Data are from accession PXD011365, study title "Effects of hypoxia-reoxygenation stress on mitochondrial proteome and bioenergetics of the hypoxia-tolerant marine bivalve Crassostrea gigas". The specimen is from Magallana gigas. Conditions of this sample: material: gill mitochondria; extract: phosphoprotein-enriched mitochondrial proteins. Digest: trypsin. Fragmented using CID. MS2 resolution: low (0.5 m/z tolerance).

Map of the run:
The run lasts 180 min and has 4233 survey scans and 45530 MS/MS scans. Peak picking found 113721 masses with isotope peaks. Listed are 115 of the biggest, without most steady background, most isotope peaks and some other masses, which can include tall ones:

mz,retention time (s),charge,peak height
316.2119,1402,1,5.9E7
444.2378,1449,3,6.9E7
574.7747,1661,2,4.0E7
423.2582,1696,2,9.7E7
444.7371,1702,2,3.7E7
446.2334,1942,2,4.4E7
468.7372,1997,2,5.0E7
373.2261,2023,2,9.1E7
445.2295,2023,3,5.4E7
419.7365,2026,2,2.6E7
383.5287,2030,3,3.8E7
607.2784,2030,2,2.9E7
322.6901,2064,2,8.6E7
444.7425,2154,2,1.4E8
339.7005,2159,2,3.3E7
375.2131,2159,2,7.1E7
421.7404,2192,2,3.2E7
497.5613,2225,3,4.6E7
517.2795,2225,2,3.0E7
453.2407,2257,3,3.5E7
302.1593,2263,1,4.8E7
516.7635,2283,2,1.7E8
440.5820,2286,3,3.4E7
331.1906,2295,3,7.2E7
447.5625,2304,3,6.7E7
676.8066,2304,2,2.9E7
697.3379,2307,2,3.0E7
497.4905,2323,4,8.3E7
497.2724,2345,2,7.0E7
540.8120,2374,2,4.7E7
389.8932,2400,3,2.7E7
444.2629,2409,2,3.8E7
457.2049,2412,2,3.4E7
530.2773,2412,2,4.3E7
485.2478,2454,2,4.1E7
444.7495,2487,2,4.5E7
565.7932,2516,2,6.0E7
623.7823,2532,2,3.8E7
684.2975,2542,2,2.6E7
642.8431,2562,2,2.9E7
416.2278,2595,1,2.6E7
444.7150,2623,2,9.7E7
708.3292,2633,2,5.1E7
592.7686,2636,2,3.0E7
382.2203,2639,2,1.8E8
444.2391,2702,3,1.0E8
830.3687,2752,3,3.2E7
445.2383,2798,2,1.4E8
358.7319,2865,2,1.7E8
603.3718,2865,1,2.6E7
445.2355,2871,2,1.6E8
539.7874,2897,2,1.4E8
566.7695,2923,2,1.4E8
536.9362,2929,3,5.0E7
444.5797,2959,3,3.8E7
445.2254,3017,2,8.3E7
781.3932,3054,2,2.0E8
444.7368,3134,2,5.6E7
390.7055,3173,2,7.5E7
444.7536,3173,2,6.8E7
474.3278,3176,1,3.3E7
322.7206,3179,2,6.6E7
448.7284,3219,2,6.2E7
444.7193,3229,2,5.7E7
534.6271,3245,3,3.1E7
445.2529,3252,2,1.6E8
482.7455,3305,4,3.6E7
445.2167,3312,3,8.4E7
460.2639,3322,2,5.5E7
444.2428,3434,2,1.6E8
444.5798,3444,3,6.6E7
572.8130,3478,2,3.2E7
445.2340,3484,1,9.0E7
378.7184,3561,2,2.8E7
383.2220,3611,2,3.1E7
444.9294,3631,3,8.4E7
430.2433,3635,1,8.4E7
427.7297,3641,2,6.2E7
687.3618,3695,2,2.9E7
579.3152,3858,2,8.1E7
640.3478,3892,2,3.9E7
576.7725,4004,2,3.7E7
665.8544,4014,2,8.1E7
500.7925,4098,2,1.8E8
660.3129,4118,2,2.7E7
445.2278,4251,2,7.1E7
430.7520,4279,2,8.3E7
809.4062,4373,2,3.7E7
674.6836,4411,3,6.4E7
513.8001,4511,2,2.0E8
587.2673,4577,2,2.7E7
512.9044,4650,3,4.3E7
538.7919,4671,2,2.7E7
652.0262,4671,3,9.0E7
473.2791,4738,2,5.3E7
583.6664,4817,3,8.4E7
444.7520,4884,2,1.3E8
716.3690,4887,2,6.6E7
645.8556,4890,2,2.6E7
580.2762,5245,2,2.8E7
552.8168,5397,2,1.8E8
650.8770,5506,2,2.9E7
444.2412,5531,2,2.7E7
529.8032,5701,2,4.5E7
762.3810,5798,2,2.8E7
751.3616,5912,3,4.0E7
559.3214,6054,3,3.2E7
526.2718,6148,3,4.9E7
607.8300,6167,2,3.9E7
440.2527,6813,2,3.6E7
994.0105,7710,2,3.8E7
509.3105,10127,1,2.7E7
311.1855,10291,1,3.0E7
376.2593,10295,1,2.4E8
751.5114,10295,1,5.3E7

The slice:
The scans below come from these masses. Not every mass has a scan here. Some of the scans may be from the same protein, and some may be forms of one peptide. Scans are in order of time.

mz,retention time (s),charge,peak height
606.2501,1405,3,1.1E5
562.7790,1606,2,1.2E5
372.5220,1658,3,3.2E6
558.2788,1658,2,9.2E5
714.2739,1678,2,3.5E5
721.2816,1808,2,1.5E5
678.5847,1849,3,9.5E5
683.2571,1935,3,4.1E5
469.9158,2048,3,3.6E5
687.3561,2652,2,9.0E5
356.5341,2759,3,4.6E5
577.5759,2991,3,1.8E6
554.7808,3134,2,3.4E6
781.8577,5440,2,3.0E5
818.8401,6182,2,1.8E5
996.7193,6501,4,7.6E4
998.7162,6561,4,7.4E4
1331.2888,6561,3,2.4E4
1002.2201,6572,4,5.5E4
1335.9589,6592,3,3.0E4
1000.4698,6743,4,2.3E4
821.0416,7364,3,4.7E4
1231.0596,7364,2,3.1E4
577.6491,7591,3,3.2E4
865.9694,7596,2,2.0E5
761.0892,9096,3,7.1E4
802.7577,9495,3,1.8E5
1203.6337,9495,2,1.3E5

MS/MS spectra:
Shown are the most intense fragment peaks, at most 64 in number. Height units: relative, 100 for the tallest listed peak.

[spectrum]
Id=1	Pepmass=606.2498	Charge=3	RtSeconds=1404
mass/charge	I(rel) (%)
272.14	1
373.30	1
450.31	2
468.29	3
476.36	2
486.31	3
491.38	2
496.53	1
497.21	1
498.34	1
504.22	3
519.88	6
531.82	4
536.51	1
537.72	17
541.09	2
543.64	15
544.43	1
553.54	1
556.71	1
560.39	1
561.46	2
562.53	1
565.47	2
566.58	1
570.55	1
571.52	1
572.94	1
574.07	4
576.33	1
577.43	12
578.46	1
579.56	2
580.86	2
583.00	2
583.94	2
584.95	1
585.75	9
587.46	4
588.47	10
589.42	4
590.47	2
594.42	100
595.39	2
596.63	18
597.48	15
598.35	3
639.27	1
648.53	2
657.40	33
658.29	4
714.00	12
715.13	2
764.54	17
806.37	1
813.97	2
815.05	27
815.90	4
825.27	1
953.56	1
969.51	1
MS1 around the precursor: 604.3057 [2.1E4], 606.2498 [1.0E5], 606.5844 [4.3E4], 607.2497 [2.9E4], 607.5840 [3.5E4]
Marked peaks: 657.40 (y(11)++), 815.05 (y(14)++), 764.54 (y(13)++), 537.72 (y(14)-H2O+++), 543.64 (y(14)+++), 714.00 (y(12)++), 577.43 (y(10)++ or y(15)+++), 519.88 (y(9)++), 486.31 (b(5)-H2O+), 504.22 (b(5)+), 580.86 (b(11)-H2O++)
Best candidate: STTTLC(cam)N(deam)GRGEC(cam)SC(cam)GR
Reliability: 0.98

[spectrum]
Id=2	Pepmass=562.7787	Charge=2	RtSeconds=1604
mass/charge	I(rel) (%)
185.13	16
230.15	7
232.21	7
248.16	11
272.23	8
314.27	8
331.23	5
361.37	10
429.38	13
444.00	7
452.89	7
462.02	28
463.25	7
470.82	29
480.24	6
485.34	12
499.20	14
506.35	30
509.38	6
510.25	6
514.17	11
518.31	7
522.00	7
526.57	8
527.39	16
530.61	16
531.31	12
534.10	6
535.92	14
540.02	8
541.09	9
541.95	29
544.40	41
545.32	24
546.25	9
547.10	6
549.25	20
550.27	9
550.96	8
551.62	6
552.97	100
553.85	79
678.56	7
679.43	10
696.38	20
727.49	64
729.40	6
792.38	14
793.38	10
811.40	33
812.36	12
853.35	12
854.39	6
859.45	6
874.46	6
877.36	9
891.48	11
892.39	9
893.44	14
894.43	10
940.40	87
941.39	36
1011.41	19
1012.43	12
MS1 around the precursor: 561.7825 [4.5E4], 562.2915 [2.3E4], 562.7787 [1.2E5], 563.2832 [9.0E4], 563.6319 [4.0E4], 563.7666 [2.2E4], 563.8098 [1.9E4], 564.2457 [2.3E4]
Marked peaks: 940.40 (y(8)+), 941.39 (y(8)+ M+1), 811.40 (y(7)+), 506.35 (y(9)++), 470.82 (y(8)++), 549.25 (y(5)+), 696.38 (y(6)+), 1011.41 (y(9)+), 185.13 (b(2)+), 812.36 (y(7)+ M+1), 531.31 (y(5)-H2O+), 1012.43 (y(9)+ M+1), 248.16 (y(2)+), 361.37 (y(3)+), 877.36 (b(8)+), 550.27 (y(5)+ M+1), 314.27 (b(3)+), 230.15 (y(2)-H2O+), 859.45 (b(8)-H2O+)
Best candidate: IAEDM(ox)STITK
Reliability: 0.99

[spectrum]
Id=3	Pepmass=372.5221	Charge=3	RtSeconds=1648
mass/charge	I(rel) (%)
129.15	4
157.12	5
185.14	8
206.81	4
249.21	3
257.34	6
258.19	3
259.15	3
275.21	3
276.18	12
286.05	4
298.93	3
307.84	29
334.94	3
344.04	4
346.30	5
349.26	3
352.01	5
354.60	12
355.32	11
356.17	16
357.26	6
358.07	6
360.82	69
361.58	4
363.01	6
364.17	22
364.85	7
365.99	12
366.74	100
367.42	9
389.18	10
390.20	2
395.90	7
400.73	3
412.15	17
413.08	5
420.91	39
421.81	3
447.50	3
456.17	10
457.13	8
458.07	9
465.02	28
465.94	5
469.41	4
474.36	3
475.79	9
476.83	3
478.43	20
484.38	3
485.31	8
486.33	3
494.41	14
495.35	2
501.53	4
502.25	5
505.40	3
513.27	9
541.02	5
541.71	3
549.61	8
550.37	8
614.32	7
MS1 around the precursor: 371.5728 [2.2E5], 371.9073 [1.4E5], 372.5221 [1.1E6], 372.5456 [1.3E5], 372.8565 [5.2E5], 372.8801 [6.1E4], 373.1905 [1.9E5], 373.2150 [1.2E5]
Marked peaks: 366.74 (p-H2O+++), 420.91 (y(7)++), 307.84 (y(5)++), 364.17 (y(6)++), 478.43 (y(8)++), 412.15 (y(3)+), 276.18 (b(2)+), 355.32 (y(6)-H2O++), 389.18 (b(3)+), 513.27 (y(4)+), 614.32 (y(5)+), 502.25 (b(4)+), 413.08 (y(3)+ M+1), 275.21 (y(2)+), 390.20 (b(3)+ M+1)
Best candidate: C(cam)DLLTTHQK
Reliability: 0.99

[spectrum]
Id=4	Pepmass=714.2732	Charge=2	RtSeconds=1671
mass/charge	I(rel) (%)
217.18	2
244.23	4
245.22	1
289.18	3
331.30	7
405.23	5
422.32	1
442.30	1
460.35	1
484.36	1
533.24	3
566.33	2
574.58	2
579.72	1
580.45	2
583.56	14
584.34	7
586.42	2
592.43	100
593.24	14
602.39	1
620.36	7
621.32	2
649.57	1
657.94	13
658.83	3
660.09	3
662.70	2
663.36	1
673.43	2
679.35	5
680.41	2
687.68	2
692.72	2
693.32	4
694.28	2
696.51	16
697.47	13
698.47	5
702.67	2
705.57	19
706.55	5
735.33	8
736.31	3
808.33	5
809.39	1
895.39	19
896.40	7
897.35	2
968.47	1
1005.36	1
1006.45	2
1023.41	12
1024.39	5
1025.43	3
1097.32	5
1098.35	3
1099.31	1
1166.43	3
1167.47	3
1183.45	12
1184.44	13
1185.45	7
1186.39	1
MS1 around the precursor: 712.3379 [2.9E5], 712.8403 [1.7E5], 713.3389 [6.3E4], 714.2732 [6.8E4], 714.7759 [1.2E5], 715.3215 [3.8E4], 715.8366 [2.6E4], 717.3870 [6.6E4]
Marked peaks: 592.43 (y(9)++), 705.57 (p-H2O++), 895.39 (y(7)+), 657.94 (y(10)++), 1184.44 (b(9)+), 1023.41 (y(8)+), 1183.45 (y(9)+), 735.33 (y(6)+), 896.40 (y(7)+ M+1), 620.36 (y(5)+), 1185.45 (b(9)+ M+1), 331.30 (y(3)+), 405.23 (b(3)+), 1024.39 (y(8)+ M+1), 1097.32 (b(8)+), 808.33 (b(6)+), 244.23 (y(2)+), 693.32 (b(5)+), 736.31 (y(6)+ M+1), 533.24 (b(4)+), 1098.35 (b(8)+ M+1), 621.32 (y(5)+ M+1), 1006.45 (y(8)-NH3+), 217.18 (a(2)+), 694.28 (b(5)+ M+1), 809.39 (b(6)+ M+1)
Best candidate: LMC(cam)QC(cam)DC(cam)ESPK
Reliability: 0.99

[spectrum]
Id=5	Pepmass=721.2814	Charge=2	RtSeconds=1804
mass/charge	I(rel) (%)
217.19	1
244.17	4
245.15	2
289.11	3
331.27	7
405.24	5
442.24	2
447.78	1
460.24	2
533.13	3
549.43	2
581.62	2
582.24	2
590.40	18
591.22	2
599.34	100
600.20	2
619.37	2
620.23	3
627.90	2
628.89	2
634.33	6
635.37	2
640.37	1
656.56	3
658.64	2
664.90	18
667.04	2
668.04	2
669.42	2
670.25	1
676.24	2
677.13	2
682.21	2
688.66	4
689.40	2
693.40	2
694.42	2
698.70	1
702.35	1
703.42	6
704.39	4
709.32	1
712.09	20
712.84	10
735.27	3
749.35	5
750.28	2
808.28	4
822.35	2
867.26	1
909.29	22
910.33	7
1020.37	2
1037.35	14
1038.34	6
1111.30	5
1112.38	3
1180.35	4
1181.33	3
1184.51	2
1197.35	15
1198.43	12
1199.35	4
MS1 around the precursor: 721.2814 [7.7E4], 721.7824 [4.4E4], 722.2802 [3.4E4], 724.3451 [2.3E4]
Against scan 4, this peptide measures about 14.02 Da heavier. The peaks in common include scan 4's b(3)+, b(4)+, b(6)+, y(2)+ and y(3)+. Moved by the same mass: scan 4's b(8)+ to 1111.30, y(5)+ to 634.33, y(6)+ to 749.35, y(7)+ to 909.29, y(8)+ to 1037.35.
Marked peaks: 599.34 (y(9)++), 909.29 (y(7)+), 712.09 (p-H2O++), 590.40 (y(9)-H2O++), 664.90 (y(10)++), 1197.35 (y(9)+), 1037.35 (y(8)+), 331.27 (y(3)+), 910.33 (y(7)+ M+1), 1038.34 (y(8)+ M+1), 634.33 (y(5)+), 1111.30 (b(8)+), 749.35 (y(6)+), 405.24 (b(3)+), 244.17 (y(2)+), 808.28 (b(6)+), 1112.38 (b(8)+ M+1), 533.13 (b(4)+), 1020.37 (y(8)-NH3+), 442.24 (y(4)-H2O+), 635.37 (y(5)+ M+1), 750.28 (y(6)+ M+1)
Best candidate: LMC(cam)QC(cam)DC(pam)ESPK
Reliability: 0.90

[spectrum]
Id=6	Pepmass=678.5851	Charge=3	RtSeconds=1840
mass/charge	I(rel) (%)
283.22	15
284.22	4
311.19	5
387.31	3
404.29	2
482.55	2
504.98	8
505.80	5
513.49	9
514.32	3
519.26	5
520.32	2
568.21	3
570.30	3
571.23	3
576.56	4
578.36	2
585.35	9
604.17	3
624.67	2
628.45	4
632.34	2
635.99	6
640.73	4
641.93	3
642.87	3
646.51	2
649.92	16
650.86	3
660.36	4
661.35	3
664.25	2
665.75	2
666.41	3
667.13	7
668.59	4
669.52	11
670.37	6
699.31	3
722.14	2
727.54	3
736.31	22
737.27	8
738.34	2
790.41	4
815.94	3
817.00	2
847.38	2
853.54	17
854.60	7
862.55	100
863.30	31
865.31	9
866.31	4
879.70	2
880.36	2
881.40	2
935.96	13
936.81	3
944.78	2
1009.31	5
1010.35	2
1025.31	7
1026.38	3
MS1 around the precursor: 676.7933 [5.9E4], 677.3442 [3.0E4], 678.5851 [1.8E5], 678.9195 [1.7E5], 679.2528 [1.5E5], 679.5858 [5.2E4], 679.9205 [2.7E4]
Marked peaks: 862.55 (y(14)++), 863.30 (b(7)-NH3+), 736.31 (y(6)+), 853.54 (y(14)-H2O++), 649.92 (b(10)++), 283.22 (a(2)+), 935.96 (y(15)++), 669.52 (b(11)-H2O++), 865.31 (y(7)+), 513.49 (y(8)++), 585.35 (b(9)++), 737.27 (y(6)+ M+1), 504.98 (b(8)++ or y(8)-NH3++), 1025.31 (y(8)+), 311.19 (b(2)+), 519.26 (y(4)+), 1009.31 (b(8)+), 866.31 (y(7)+ M+1), 790.41 (y(12)++), 1026.38 (y(8)+ M+1), 404.29 (y(3)+), 880.36 (b(7)+), 1010.35 (b(8)+ M+1)
Best candidate: YFGSHC(cam)QEC(cam)EGC(cam)DQEK
Reliability: 0.99

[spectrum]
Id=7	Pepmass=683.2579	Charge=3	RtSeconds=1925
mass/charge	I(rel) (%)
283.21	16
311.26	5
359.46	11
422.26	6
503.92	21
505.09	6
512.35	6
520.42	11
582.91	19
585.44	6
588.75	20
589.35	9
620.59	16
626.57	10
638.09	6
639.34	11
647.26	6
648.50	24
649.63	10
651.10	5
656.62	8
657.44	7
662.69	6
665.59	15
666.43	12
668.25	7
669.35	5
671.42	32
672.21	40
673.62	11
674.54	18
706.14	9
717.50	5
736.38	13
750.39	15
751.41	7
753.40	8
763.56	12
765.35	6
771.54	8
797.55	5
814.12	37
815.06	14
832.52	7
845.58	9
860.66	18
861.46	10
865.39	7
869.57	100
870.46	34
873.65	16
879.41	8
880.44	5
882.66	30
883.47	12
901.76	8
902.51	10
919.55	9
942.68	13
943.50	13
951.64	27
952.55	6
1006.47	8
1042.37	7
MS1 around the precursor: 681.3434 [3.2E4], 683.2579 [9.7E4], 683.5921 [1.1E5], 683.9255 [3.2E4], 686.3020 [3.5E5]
Marked peaks: 869.57 (y(14)++), 951.64 (b(15)++), 283.21 (a(2)+), 736.38 (y(6)+), 520.42 (y(8)++), 879.41 (y(7)+), 656.62 (b(10)++), 765.35 (b(12)++), 797.55 (y(12)++), 311.26 (b(2)+)
Best candidate: YFGSHC(cam)QEC(cam)E(me)GC(cam)DQEK
Reliability: 0.45
Next best: YFGSHC(cam)QEC(cam)EGC(cam)D(me)QEK, probability 0.20; YFGSHC(cam)QEC(cam)EGC(cam)DQE(me)K, probability 0.15; YFGSHC(cam)QE(me)C(cam)EGC(cam)DQEK, probability 0.05

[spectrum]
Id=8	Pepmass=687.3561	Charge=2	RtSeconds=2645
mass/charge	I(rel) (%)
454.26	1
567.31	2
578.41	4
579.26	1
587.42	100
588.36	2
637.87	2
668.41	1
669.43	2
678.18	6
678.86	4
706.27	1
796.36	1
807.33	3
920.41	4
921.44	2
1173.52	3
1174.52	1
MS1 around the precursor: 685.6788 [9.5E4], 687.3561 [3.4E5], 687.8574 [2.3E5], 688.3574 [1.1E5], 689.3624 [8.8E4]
Marked peaks: 587.42 (y(10)++), 678.18 (p-H2O++), 920.41 (y(7)+), 807.33 (y(6)+), 1173.52 (y(10)+), 567.31 (b(6)+), 921.44 (y(7)+ M+1), 454.26 (b(5)+), 1174.52 (y(10)+ M+1), 668.41 (b(7)+), 706.27 (y(5)+)
Best candidate: VTPGVLTQEQC(pam)K
Reliability: 0.70

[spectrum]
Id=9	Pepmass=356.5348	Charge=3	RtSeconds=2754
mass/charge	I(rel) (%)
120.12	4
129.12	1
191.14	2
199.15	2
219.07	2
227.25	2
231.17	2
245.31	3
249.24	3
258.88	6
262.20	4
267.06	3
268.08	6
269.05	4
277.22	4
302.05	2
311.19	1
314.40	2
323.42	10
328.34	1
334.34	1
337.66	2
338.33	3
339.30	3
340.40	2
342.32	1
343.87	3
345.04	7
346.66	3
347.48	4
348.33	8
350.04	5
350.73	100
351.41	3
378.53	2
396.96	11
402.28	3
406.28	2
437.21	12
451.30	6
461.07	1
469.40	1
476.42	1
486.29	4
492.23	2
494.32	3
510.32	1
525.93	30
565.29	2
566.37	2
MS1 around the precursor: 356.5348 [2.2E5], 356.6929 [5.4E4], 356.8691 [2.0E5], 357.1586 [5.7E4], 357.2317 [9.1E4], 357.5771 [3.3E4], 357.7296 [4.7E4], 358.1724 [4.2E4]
Marked peaks: nothing assigned
Best candidate: unknown

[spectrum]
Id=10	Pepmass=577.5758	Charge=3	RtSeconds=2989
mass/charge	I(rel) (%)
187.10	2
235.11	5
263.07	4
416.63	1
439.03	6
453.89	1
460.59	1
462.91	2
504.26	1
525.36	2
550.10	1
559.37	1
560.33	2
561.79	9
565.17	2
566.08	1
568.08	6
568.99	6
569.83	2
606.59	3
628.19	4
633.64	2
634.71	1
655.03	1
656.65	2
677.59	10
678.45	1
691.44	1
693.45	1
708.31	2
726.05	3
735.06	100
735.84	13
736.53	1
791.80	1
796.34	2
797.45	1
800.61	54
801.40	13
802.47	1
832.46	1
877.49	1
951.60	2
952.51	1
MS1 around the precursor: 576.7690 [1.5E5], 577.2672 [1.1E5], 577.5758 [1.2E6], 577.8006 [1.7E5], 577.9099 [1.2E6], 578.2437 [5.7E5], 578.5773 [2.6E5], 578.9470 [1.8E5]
Marked peaks: 735.06 (y(12)++), 800.61 (y(13)++), 677.59 (y(11)++), 235.11 (a(2)+), 263.07 (b(2)+), 726.05 (y(12)-H2O++), 796.34 (y(6)+)
Best candidate: MMDSDQVQYEHGYK
Reliability: 0.99

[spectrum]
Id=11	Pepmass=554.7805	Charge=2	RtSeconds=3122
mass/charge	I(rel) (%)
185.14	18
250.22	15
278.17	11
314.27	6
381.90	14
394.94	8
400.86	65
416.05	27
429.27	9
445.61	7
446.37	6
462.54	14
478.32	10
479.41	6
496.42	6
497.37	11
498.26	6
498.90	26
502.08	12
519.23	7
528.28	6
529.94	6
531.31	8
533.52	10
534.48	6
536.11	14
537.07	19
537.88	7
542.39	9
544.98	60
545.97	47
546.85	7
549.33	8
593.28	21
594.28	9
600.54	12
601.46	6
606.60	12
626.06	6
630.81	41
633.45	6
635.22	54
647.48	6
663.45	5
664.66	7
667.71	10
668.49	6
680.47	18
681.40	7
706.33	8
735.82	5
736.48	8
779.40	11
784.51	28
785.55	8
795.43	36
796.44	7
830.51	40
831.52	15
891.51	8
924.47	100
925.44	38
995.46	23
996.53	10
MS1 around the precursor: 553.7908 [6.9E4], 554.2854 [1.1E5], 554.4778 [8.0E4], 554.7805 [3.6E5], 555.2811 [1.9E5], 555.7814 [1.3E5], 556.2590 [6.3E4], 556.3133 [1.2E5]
Relative to scan 2, the neutral mass is about 16.00 Da lighter. Shared peaks include scan 2's b(2)+, b(3)+ and y(5)+. Shifted by that mass: scan 2's y(6)+ to 680.47, y(7)+ to 795.43, y(8)+ to 924.47, y(9)+ to 995.46.
Marked peaks: 924.47 (y(8)+), 925.44 (y(8)+ M+1), 795.43 (y(7)+), 995.46 (y(9)+), 680.47 (y(6)+), 185.14 (b(2)+), 996.53 (y(9)+ M+1), 429.27 (b(4)+), 549.33 (y(5)+), 531.31 (y(5)-H2O+), 681.40 (y(6)+ M+1), 796.44 (y(7)+ M+1), 314.27 (b(3)+), 663.45 (y(6)-NH3+)
Best candidate: IAEDMSTITK
Reliability: 0.99

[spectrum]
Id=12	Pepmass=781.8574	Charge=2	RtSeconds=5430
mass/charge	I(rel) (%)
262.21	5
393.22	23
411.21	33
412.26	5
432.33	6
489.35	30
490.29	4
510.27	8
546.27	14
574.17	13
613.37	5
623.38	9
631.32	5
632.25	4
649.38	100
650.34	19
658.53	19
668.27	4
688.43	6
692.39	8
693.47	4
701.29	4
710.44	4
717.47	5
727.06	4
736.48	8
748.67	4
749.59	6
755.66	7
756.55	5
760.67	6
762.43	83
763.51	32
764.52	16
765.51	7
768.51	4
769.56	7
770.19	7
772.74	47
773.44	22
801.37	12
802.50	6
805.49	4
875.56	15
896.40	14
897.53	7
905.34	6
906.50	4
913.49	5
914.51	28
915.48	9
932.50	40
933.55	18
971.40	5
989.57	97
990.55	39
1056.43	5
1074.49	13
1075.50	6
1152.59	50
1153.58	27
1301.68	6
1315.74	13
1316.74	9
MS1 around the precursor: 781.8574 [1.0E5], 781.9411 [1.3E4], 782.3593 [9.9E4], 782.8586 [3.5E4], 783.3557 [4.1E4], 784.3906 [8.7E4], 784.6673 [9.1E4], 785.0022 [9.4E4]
Marked peaks: 649.38 (y(6)+), 989.57 (y(10)+), 762.43 (y(7)+), 1152.59 (y(11)+), 772.74 (p-H2O++), 932.50 (y(9)+), 990.55 (y(10)+ M+1), 411.21 (b(3)+), 763.51 (y(7)+ M+1), 489.35 (y(5)+), 914.51 (b(8)+ or y(9)-H2O+), 1153.58 (y(11)+ M+1), 393.22 (b(3)-H2O+), 658.53 (y(12)++), 650.34 (y(6)+ M+1), 933.55 (y(9)+ M+1), 875.56 (y(8)+), 896.40 (b(8)-H2O+), 546.27 (a(4)+), 1315.74 (y(12)+), 574.17 (b(4)+), 1074.49 (b(9)+), 801.37 (b(7)+), 1316.74 (y(12)+ M+1), 897.53 (b(8)-H2O+ M+1), 1075.50 (b(9)+ M+1), 688.43 (b(6)+), 432.33 (y(4)+), 1301.68 (b(12)+), 802.50 (b(7)+ M+1), 412.26 (b(3)+ M+1), 262.21 (y(2)+), 613.37 (b(5)-H2O+), 1056.43 (b(9)-H2O+), 490.29 (y(5)+ M+1)
Best candidate: C(cam)SYYGGLIC(cam)GGLSR
Reliability: 0.99

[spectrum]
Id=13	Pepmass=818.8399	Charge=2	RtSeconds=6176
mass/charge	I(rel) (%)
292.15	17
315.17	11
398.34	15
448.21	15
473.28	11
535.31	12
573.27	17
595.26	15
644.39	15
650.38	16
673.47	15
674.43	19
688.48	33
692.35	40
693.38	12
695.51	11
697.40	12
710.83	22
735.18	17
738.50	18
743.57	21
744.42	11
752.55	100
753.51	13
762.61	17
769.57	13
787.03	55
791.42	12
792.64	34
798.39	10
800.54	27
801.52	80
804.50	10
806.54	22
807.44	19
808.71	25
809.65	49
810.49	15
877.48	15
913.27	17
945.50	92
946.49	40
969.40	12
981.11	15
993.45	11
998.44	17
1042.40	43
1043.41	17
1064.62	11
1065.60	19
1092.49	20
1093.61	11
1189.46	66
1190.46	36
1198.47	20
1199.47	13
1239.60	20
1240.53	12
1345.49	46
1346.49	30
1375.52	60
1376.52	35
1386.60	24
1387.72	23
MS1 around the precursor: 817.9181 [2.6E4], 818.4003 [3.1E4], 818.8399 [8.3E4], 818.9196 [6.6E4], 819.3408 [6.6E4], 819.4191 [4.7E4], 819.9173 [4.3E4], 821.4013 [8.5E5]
Marked peaks: 752.55 (b(11)++), 1189.46 (b(9)+), 1375.52 (b(10)+), 809.65 (p-H2O++), 1345.49 (y(10)+), 1042.40 (b(8)+), 1190.46 (b(9)+ M+1), 1376.52 (b(10)+ M+1), 688.48 (b(10)++), 1346.49 (y(10)+ M+1), 1198.47 (y(9)+), 913.27 (b(7)+), 735.18 (b(6)-H2O+), 1043.41 (b(8)+ M+1), 292.15 (b(2)+), 448.21 (y(3)+), 595.26 (y(4)+), 673.47 (y(10)++), 1199.47 (y(9)+ M+1)
Best candidate: YQFGKEC(cam)EFWQD
Reliability: 0.99

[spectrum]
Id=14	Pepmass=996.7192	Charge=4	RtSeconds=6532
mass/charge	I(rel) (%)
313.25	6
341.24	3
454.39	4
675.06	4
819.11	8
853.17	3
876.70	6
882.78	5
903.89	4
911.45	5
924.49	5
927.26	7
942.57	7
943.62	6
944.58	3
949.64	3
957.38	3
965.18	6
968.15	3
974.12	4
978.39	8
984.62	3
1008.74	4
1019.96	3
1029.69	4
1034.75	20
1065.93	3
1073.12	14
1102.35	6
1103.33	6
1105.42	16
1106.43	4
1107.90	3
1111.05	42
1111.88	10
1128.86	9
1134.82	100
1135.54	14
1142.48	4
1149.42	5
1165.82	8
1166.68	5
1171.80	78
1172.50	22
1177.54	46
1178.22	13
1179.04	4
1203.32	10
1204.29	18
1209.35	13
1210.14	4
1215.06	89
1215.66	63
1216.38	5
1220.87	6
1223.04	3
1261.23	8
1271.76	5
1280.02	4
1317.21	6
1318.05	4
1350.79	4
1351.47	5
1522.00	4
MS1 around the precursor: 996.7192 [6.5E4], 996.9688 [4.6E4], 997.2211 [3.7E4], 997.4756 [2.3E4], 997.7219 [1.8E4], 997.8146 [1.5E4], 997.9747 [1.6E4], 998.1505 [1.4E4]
Marked peaks: 1134.82 (y(31)+++), 1215.06 (y(33)+++), 1177.54 (y(32)+++), 1111.05 (y(30)+++), 1034.75 (y(28)+++), 1105.42 (y(10)+ or y(30)-NH3+++), 1073.12 (y(29)+++), 1203.32 (y(22)++), 1128.86 (y(31)-H2O+++ or y(31)-NH3+++), 819.11 (y(15)++), 1165.82 (b(22)-NH3++), 942.57 (y(9)+), 1317.21 (y(24)++), 313.25 (a(4)+), 454.39 (b(5)+), 675.06 (y(12)++), 1350.79 (b(13)+), 341.24 (b(4)+), 984.62 (b(19)++), 1065.93 (b(20)++)
Best candidate: LGGILQANDGNC(cam)HLDSNGMYTDSSNKDYPSLSQIAVK as its M+1 isotope
Reliability: 0.85

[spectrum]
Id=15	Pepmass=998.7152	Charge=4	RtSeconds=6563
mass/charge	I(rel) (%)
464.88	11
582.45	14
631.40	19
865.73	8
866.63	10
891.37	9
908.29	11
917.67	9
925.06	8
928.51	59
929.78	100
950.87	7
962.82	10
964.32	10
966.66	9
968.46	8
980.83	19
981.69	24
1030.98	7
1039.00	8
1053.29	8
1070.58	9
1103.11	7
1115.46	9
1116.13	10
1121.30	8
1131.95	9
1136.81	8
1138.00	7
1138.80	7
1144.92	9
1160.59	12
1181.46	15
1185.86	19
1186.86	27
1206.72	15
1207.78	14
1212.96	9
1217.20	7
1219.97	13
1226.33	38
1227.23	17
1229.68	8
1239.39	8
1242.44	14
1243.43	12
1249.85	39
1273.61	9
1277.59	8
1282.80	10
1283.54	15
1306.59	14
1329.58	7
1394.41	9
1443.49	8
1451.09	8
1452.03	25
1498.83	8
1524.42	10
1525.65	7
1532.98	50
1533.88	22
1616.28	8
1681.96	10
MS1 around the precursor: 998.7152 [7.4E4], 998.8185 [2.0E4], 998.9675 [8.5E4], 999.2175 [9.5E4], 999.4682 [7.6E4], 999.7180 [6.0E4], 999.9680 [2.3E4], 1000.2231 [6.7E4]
Marked peaks: 928.51 (y(9)+), 1532.98 (b(28)++), 1249.85 (y(34)-H2O+++ or b(35)+++), 1185.86 (b(22)++), 631.40 (y(6)+), 1206.72 (y(11)+), 582.45 (b(6)+), 464.88 (y(9)++), 1070.58 (b(20)++), 1121.30 (b(21)++), 1451.09 (b(27)++), 1329.58 (b(25)++)
Best candidate: LGGIIQPNDGNC(cam)HLSPDGMYTESSNQDYPSISQVAVK
Reliability: 0.90

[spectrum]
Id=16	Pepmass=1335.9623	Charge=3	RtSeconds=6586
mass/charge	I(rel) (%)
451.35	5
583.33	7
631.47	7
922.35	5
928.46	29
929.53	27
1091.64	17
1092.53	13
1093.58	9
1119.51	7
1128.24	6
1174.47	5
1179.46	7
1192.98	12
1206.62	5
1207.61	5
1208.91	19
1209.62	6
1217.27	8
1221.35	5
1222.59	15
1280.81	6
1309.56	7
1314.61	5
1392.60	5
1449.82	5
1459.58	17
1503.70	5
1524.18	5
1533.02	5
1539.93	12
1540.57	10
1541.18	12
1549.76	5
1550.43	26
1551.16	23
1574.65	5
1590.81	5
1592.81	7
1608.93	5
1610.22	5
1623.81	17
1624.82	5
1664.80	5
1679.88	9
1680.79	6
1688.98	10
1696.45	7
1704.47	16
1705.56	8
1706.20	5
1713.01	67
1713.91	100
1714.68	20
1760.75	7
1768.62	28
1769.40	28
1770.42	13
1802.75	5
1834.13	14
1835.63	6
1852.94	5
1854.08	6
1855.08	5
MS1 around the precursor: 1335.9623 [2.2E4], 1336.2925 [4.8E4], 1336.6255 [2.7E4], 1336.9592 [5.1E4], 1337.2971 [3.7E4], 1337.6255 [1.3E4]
Marked peaks: 1713.01 (y(31)++), 928.46 (y(9)+), 1208.91 (y(22)++), 1091.64 (y(10)+), 1222.59 (y(33)+++), 1092.53 (y(10)+ M+1), 1539.93 (b(28)++), 1192.98 (b(22)++), 631.47 (y(6)+), 1854.08 (y(17)+ M+1), 1128.24 (b(21)++), 1590.81 (b(15)+), 1549.76 (y(28)++), 1503.70 (b(14)+), 1852.94 (y(17)+), 1206.62 (y(11)+), 1802.75 (b(17)+)
Best candidate: LGGIIQPNDGNC(pam)HLSPDGMYTESSNQDYPSISQVAVK
Reliability: 0.35

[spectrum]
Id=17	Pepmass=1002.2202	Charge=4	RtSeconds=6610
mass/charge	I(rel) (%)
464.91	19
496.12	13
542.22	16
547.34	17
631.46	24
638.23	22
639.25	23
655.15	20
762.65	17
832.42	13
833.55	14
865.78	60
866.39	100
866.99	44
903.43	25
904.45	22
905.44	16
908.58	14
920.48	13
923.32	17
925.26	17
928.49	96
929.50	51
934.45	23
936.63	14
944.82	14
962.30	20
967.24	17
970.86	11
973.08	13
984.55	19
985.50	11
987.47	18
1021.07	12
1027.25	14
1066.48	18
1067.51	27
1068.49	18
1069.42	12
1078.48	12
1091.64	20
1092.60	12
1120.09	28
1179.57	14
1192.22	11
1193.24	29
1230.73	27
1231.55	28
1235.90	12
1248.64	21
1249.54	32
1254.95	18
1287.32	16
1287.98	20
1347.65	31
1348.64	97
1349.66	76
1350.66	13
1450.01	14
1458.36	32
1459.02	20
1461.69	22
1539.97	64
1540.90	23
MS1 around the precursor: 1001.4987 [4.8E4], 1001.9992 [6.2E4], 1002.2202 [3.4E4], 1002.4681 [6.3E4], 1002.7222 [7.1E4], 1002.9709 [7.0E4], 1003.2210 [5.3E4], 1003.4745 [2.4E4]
Marked peaks: nothing assigned
Best candidate: no confident match

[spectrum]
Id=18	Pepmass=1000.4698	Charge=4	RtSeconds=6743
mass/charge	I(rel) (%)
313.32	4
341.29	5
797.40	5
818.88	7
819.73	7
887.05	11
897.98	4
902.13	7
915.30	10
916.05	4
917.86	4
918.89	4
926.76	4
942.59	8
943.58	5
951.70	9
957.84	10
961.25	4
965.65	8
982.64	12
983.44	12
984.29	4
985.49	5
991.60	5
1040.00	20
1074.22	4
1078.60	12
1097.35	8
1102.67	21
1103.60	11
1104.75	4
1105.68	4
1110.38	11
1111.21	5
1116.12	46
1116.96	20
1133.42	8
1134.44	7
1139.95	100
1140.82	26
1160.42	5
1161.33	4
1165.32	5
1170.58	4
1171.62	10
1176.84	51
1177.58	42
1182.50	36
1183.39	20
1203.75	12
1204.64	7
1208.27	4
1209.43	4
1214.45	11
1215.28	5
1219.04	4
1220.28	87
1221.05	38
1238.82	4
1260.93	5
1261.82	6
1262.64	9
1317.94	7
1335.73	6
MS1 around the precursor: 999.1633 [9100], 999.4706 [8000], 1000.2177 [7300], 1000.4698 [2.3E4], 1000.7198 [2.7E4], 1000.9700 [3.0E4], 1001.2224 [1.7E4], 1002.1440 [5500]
Marked peaks: 1139.95 (y(31)+++), 1220.28 (y(33)+++), 1182.50 (b(22)++ or y(32)+++), 1040.00 (y(28)+++), 1203.75 (y(11)-NH3+), 1110.38 (y(20)++ or y(30)-H2O+++), 942.59 (y(9)+), 965.65 (b(27)+++), 818.88 (y(15)++), 1204.64 (y(11)-NH3+ M+1), 943.58 (y(9)+ M+1), 341.29 (b(4)+), 918.89 (b(18)++)
Best candidate: LGGILQANDGNC(cam)HLDSNGM(ox)YTDSSNKDYPSLSQIAVK
Reliability: 0.90

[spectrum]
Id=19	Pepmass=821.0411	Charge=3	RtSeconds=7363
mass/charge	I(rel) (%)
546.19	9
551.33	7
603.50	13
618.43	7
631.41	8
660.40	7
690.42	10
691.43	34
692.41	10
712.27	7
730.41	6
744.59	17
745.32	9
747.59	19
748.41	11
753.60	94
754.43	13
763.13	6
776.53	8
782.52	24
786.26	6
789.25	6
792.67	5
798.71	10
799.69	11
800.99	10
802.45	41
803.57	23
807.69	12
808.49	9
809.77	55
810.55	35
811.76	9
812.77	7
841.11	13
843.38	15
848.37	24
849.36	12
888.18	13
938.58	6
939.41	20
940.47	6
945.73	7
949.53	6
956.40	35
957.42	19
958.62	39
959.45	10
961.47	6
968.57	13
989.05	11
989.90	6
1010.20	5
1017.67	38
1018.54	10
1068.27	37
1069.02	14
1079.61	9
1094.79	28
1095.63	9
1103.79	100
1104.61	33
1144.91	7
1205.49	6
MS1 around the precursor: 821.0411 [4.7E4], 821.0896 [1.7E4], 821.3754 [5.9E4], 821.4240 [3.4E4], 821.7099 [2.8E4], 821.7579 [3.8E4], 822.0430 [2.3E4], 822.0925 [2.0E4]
Marked peaks: 753.60 (y(13)++), 809.77 (y(14)++), 958.62 (y(17)++), 956.40 (b(9)+), 848.37 (y(7)+), 939.41 (b(9)-NH3+), 747.59 (y(6)+), 957.42 (b(9)+ M+1), 843.38 (b(8)+), 603.50 (y(10)++), 807.69 (b(15)++), 849.36 (y(7)+ M+1), 748.41 (y(6)+ M+1), 546.19 (b(5)+), 1079.61 (b(20)++), 712.27 (b(7)-H2O+), 618.43 (y(5)+), 660.40 (y(11)++), 938.58 (b(9)-H2O+), 961.47 (y(8)+), 940.47 (b(9)-NH3+ M+1), 1205.49 (y(10)+), 949.53 (y(17)-H2O++)
Best candidate: SDDNNPSLIGENPFLTEENAER
Reliability: 0.90

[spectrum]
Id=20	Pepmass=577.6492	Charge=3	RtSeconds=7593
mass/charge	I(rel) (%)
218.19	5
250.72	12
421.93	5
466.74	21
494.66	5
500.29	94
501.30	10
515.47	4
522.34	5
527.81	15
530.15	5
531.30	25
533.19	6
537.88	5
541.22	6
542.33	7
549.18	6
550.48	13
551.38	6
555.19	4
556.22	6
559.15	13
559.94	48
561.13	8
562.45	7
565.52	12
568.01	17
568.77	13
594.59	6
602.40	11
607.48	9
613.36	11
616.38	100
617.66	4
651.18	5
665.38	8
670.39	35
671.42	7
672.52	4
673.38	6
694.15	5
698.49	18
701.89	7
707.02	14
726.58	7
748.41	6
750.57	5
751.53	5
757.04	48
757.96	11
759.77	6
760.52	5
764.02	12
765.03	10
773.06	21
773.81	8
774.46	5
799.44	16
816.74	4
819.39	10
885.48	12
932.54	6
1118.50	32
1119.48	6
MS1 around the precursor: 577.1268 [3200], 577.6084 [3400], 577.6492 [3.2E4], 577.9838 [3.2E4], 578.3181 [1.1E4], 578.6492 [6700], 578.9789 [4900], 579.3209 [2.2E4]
Marked peaks: 616.38 (b(11)++), 500.29 (y(4)+), 559.94 (b(10)++), 670.39 (y(6)+), 1118.50 (b(10)+), 531.30 (b(9)++), 466.74 (b(8)++), 799.44 (y(7)+), 250.72 (y(4)++), 613.36 (y(5)+), 819.39 (b(7)+), 501.30 (y(4)+ M+1), 607.48 (b(11)-H2O++), 671.42 (y(6)+ M+1), 932.54 (b(8)+), 1119.48 (b(10)+ M+1)
Best candidate: QVLTTEFIEGIPLDR
Reliability: 0.99

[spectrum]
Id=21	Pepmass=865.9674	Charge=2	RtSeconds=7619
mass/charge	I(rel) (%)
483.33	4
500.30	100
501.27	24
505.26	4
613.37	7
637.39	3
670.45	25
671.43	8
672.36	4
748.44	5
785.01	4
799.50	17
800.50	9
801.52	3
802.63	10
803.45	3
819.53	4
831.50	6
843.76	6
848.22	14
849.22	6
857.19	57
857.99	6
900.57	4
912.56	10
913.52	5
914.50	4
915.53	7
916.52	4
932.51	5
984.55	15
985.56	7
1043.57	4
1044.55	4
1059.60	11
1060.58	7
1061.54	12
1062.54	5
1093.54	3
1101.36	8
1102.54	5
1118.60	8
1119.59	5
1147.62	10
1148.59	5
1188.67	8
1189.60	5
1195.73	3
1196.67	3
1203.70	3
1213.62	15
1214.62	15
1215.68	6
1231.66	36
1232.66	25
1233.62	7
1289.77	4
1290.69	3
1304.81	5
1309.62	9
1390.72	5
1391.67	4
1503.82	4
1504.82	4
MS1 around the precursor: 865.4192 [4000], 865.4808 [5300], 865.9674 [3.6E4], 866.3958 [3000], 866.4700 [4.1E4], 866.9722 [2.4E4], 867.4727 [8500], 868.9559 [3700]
The same neutral mass as scan 20, in a different charge state and at about the same time. Shared peaks include that scan's b(7)+, b(8)+, b(10)+, y(4)+, y(5)+, y(6)+ and y(7)+.
Marked peaks: 500.30 (y(4)+), 857.19 (p-H2O++), 1231.66 (b(11)+), 670.45 (y(6)+), 1232.66 (b(11)+ M+1), 501.27 (y(4)+ M+1), 799.50 (y(7)+), 1213.62 (b(11)-H2O+), 1061.54 (b(9)+), 1059.60 (y(9)+), 912.56 (y(8)+), 800.50 (y(7)+ M+1), 1118.60 (b(10)+), 1188.67 (y(10)+), 671.43 (y(6)+ M+1), 613.37 (y(5)+), 915.53 (b(8)-NH3+), 1060.58 (y(9)+ M+1), 913.52 (y(8)+ M+1), 1390.72 (y(12)+), 1062.54 (b(9)+ M+1), 1189.60 (y(10)+ M+1), 932.51 (b(8)+), 1119.59 (b(10)+ M+1), 672.36 (b(6)+), 819.53 (b(7)+), 1289.77 (y(11)+), 483.33 (y(4)-NH3+), 1504.82 (y(13)+ M+1), 916.52 (b(8)-NH3+ M+1), 1044.55 (b(9)-NH3+), 1391.67 (y(12)+ M+1), 1503.82 (y(13)+), 1043.57 (b(9)-H2O+), 1290.69 (y(11)+ M+1), 1203.70 (a(11)+)
Best candidate: QVLTTEFIEGIPLDR
Reliability: 0.99

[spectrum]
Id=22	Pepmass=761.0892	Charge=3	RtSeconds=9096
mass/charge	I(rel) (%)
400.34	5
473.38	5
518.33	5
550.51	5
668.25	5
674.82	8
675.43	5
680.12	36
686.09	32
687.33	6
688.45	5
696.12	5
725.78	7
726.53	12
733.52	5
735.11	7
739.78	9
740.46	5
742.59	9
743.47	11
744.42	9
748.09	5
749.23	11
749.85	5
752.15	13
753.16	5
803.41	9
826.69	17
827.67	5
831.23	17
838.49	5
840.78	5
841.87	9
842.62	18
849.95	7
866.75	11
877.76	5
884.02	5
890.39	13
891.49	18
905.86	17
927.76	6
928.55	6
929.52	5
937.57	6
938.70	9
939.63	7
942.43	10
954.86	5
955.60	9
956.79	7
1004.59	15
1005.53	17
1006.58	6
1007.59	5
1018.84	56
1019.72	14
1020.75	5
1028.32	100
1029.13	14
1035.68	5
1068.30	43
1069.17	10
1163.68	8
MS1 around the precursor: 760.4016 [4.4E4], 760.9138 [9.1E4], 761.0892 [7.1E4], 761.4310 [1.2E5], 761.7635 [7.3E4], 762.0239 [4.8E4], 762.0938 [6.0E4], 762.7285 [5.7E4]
Marked peaks: 1028.32 (y(20)++), 1018.84 (b(20)++), 1068.30 (b(21)++), 1005.53 (y(9)+), 831.23 (y(16)++), 890.39 (y(8)+), 866.75 (y(17)++), 803.41 (y(7)+), 739.78 (b(15)++), 1163.68 (b(12)+), 1006.58 (y(9)+ M+1), 473.38 (y(4)+), 550.51 (b(5)+)
Best candidate: LIPLIAGSEIGVLDSDSQNIVK
Reliability: 0.90

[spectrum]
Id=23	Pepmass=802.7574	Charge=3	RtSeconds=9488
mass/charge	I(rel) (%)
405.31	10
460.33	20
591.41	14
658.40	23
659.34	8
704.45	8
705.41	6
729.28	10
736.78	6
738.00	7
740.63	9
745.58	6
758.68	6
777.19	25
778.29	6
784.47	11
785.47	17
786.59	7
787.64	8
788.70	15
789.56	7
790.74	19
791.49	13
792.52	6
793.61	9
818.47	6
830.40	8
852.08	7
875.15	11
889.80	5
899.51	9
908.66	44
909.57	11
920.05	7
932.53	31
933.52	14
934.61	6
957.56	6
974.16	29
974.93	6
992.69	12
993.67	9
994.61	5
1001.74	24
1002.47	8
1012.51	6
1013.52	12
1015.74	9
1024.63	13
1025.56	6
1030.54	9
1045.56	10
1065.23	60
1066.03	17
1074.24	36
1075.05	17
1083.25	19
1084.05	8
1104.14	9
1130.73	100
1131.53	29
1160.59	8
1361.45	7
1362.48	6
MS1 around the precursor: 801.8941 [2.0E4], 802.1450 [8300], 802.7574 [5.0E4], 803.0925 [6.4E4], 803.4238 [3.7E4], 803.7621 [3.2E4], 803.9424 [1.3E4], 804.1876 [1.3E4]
Marked peaks: 1130.73 (b(21)++), 1065.23 (b(20)-H2O++), 908.66 (b(17)++), 1074.24 (b(20)++), 932.53 (y(8)+), 974.16 (b(18)++), 1001.74 (y(19)++), 658.40 (b(6)+), 460.33 (y(4)+), 1083.25 (y(20)++), 591.41 (y(5)+), 933.52 (y(8)+ M+1), 1024.63 (b(19)++), 1013.52 (b(10)-NH3+), 992.69 (y(19)-H2O++), 875.15 (y(16)++), 405.31 (b(3)+), 1045.56 (y(9)+), 899.51 (b(9)-H2O+ or b(17)-H2O++), 1030.54 (b(10)+), 1015.74 (b(19)-H2O++), 659.34 (b(6)+ M+1), 830.40 (b(8)+), 704.45 (y(6)+), 1160.59 (y(10)+), 852.08 (b(16)++), 738.00 (b(14)++), 745.58 (y(13)++), 1012.51 (b(10)-H2O+), 818.47 (y(7)+)
Best candidate: IQYPGVATSIESDINNLMTVLK
Reliability: 0.99

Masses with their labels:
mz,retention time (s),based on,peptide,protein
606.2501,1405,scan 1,STTTLC(cam)N(deam)GRGEC(cam)SC(cam)GR,Integrin beta (A0A8W8MDA9)
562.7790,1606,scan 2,IAEDM(ox)STITK,Integrin beta (A0A8W8MDA9)
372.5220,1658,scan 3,C(cam)DLLTTHQK,Integrin beta (A0A8W8MDA9)
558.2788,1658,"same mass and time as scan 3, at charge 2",C(cam)DLLTTHQK,Integrin beta (A0A8W8MDA9)
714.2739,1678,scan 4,LMC(cam)QC(cam)DC(cam)ESPK,Integrin beta (A0A8W8MDA9)
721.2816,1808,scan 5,LMC(cam)QC(cam)DC(pam)ESPK,Integrin beta (A0A8W8MDA9)
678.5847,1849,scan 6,YFGSHC(cam)QEC(cam)EGC(cam)DQEK,Integrin beta (A0A8W8MDA9)
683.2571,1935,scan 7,YFGSHC(cam)QEC(cam)E(me)GC(cam)DQEK (site uncertain),Integrin beta (A0A8W8MDA9)
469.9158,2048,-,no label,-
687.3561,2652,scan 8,VTPGVLTQEQC(pam)K (uncertain),"Integrin beta (A0A8W8MDA9), if the peptide is right"
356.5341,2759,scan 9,no label,-
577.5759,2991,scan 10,MMDSDQVQYEHGYK,Transmembrane 9 superfamily member (A0A8W8J331)
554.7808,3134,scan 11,IAEDMSTITK,Integrin beta (A0A8W8MDA9)
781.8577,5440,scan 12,C(cam)SYYGGLIC(cam)GGLSR,Integrin beta (A0A8W8MDA9)
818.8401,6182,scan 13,YQFGKEC(cam)EFWQD,"Chaperone activity of bc1 complex-like, mitochondrial (K1Q3G8)"
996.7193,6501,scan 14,LGGILQANDGNC(cam)HLDSNGMYTDSSNKDYPSLSQIAVK as its M+1 isotope,Integrin beta (A0A8W8MDA9)
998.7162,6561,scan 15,LGGIIQPNDGNC(cam)HLSPDGMYTESSNQDYPSISQVAVK,Integrin beta (A0A8W8MDA9)
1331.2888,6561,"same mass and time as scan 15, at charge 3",LGGIIQPNDGNC(cam)HLSPDGMYTESSNQDYPSISQVAVK,Integrin beta (A0A8W8MDA9)
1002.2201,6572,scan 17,no label,-
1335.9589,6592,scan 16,LGGIIQPNDGNC(pam)HLSPDGMYTESSNQDYPSISQVAVK (only a guess),"Integrin beta (A0A8W8MDA9), if the peptide is right"
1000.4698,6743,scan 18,LGGILQANDGNC(cam)HLDSNGM(ox)YTDSSNKDYPSLSQIAVK,Integrin beta (A0A8W8MDA9)
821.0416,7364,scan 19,SDDNNPSLIGENPFLTEENAER,"Chaperone activity of bc1 complex-like, mitochondrial (K1Q3G8)"
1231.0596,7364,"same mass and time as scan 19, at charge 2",SDDNNPSLIGENPFLTEENAER,"Chaperone activity of bc1 complex-like, mitochondrial (K1Q3G8)"
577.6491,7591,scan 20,QVLTTEFIEGIPLDR,"Chaperone activity of bc1 complex-like, mitochondrial (K1Q3G8)"
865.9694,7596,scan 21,QVLTTEFIEGIPLDR,"Chaperone activity of bc1 complex-like, mitochondrial (K1Q3G8)"
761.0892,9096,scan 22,LIPLIAGSEIGVLDSDSQNIVK,Integrin beta (A0A8W8MDA9)
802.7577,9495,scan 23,IQYPGVATSIESDINNLMTVLK,"Chaperone activity of bc1 complex-like, mitochondrial (K1Q3G8)"
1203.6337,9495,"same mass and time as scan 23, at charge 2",IQYPGVATSIESDINNLMTVLK,"Chaperone activity of bc1 complex-like, mitochondrial (K1Q3G8)"

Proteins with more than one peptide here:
- Scans 1, 2, 3, 4, 5, 6, 7, 11, 12, 14, 15, 18 and 22: 9 peptides of Integrin beta (A0A8W8MDA9, Magallana gigas). These scans cover residues 29-65, 88-109, 262-277, 303-316, 369-384, 637-645, 738-747, 857-893 and 1026-1036 of its 1361 residues. Scans 8 and 16 may belong here too.
- Scans 13, 19, 20, 21 and 23: 4 peptides of Chaperone activity of bc1 complex-like, mitochondrial (CGI_10013295, K1Q3G8, Magallana gigas). These scans cover residues 267-288, 676-697, 758-772 and 957-968 of its 968 residues.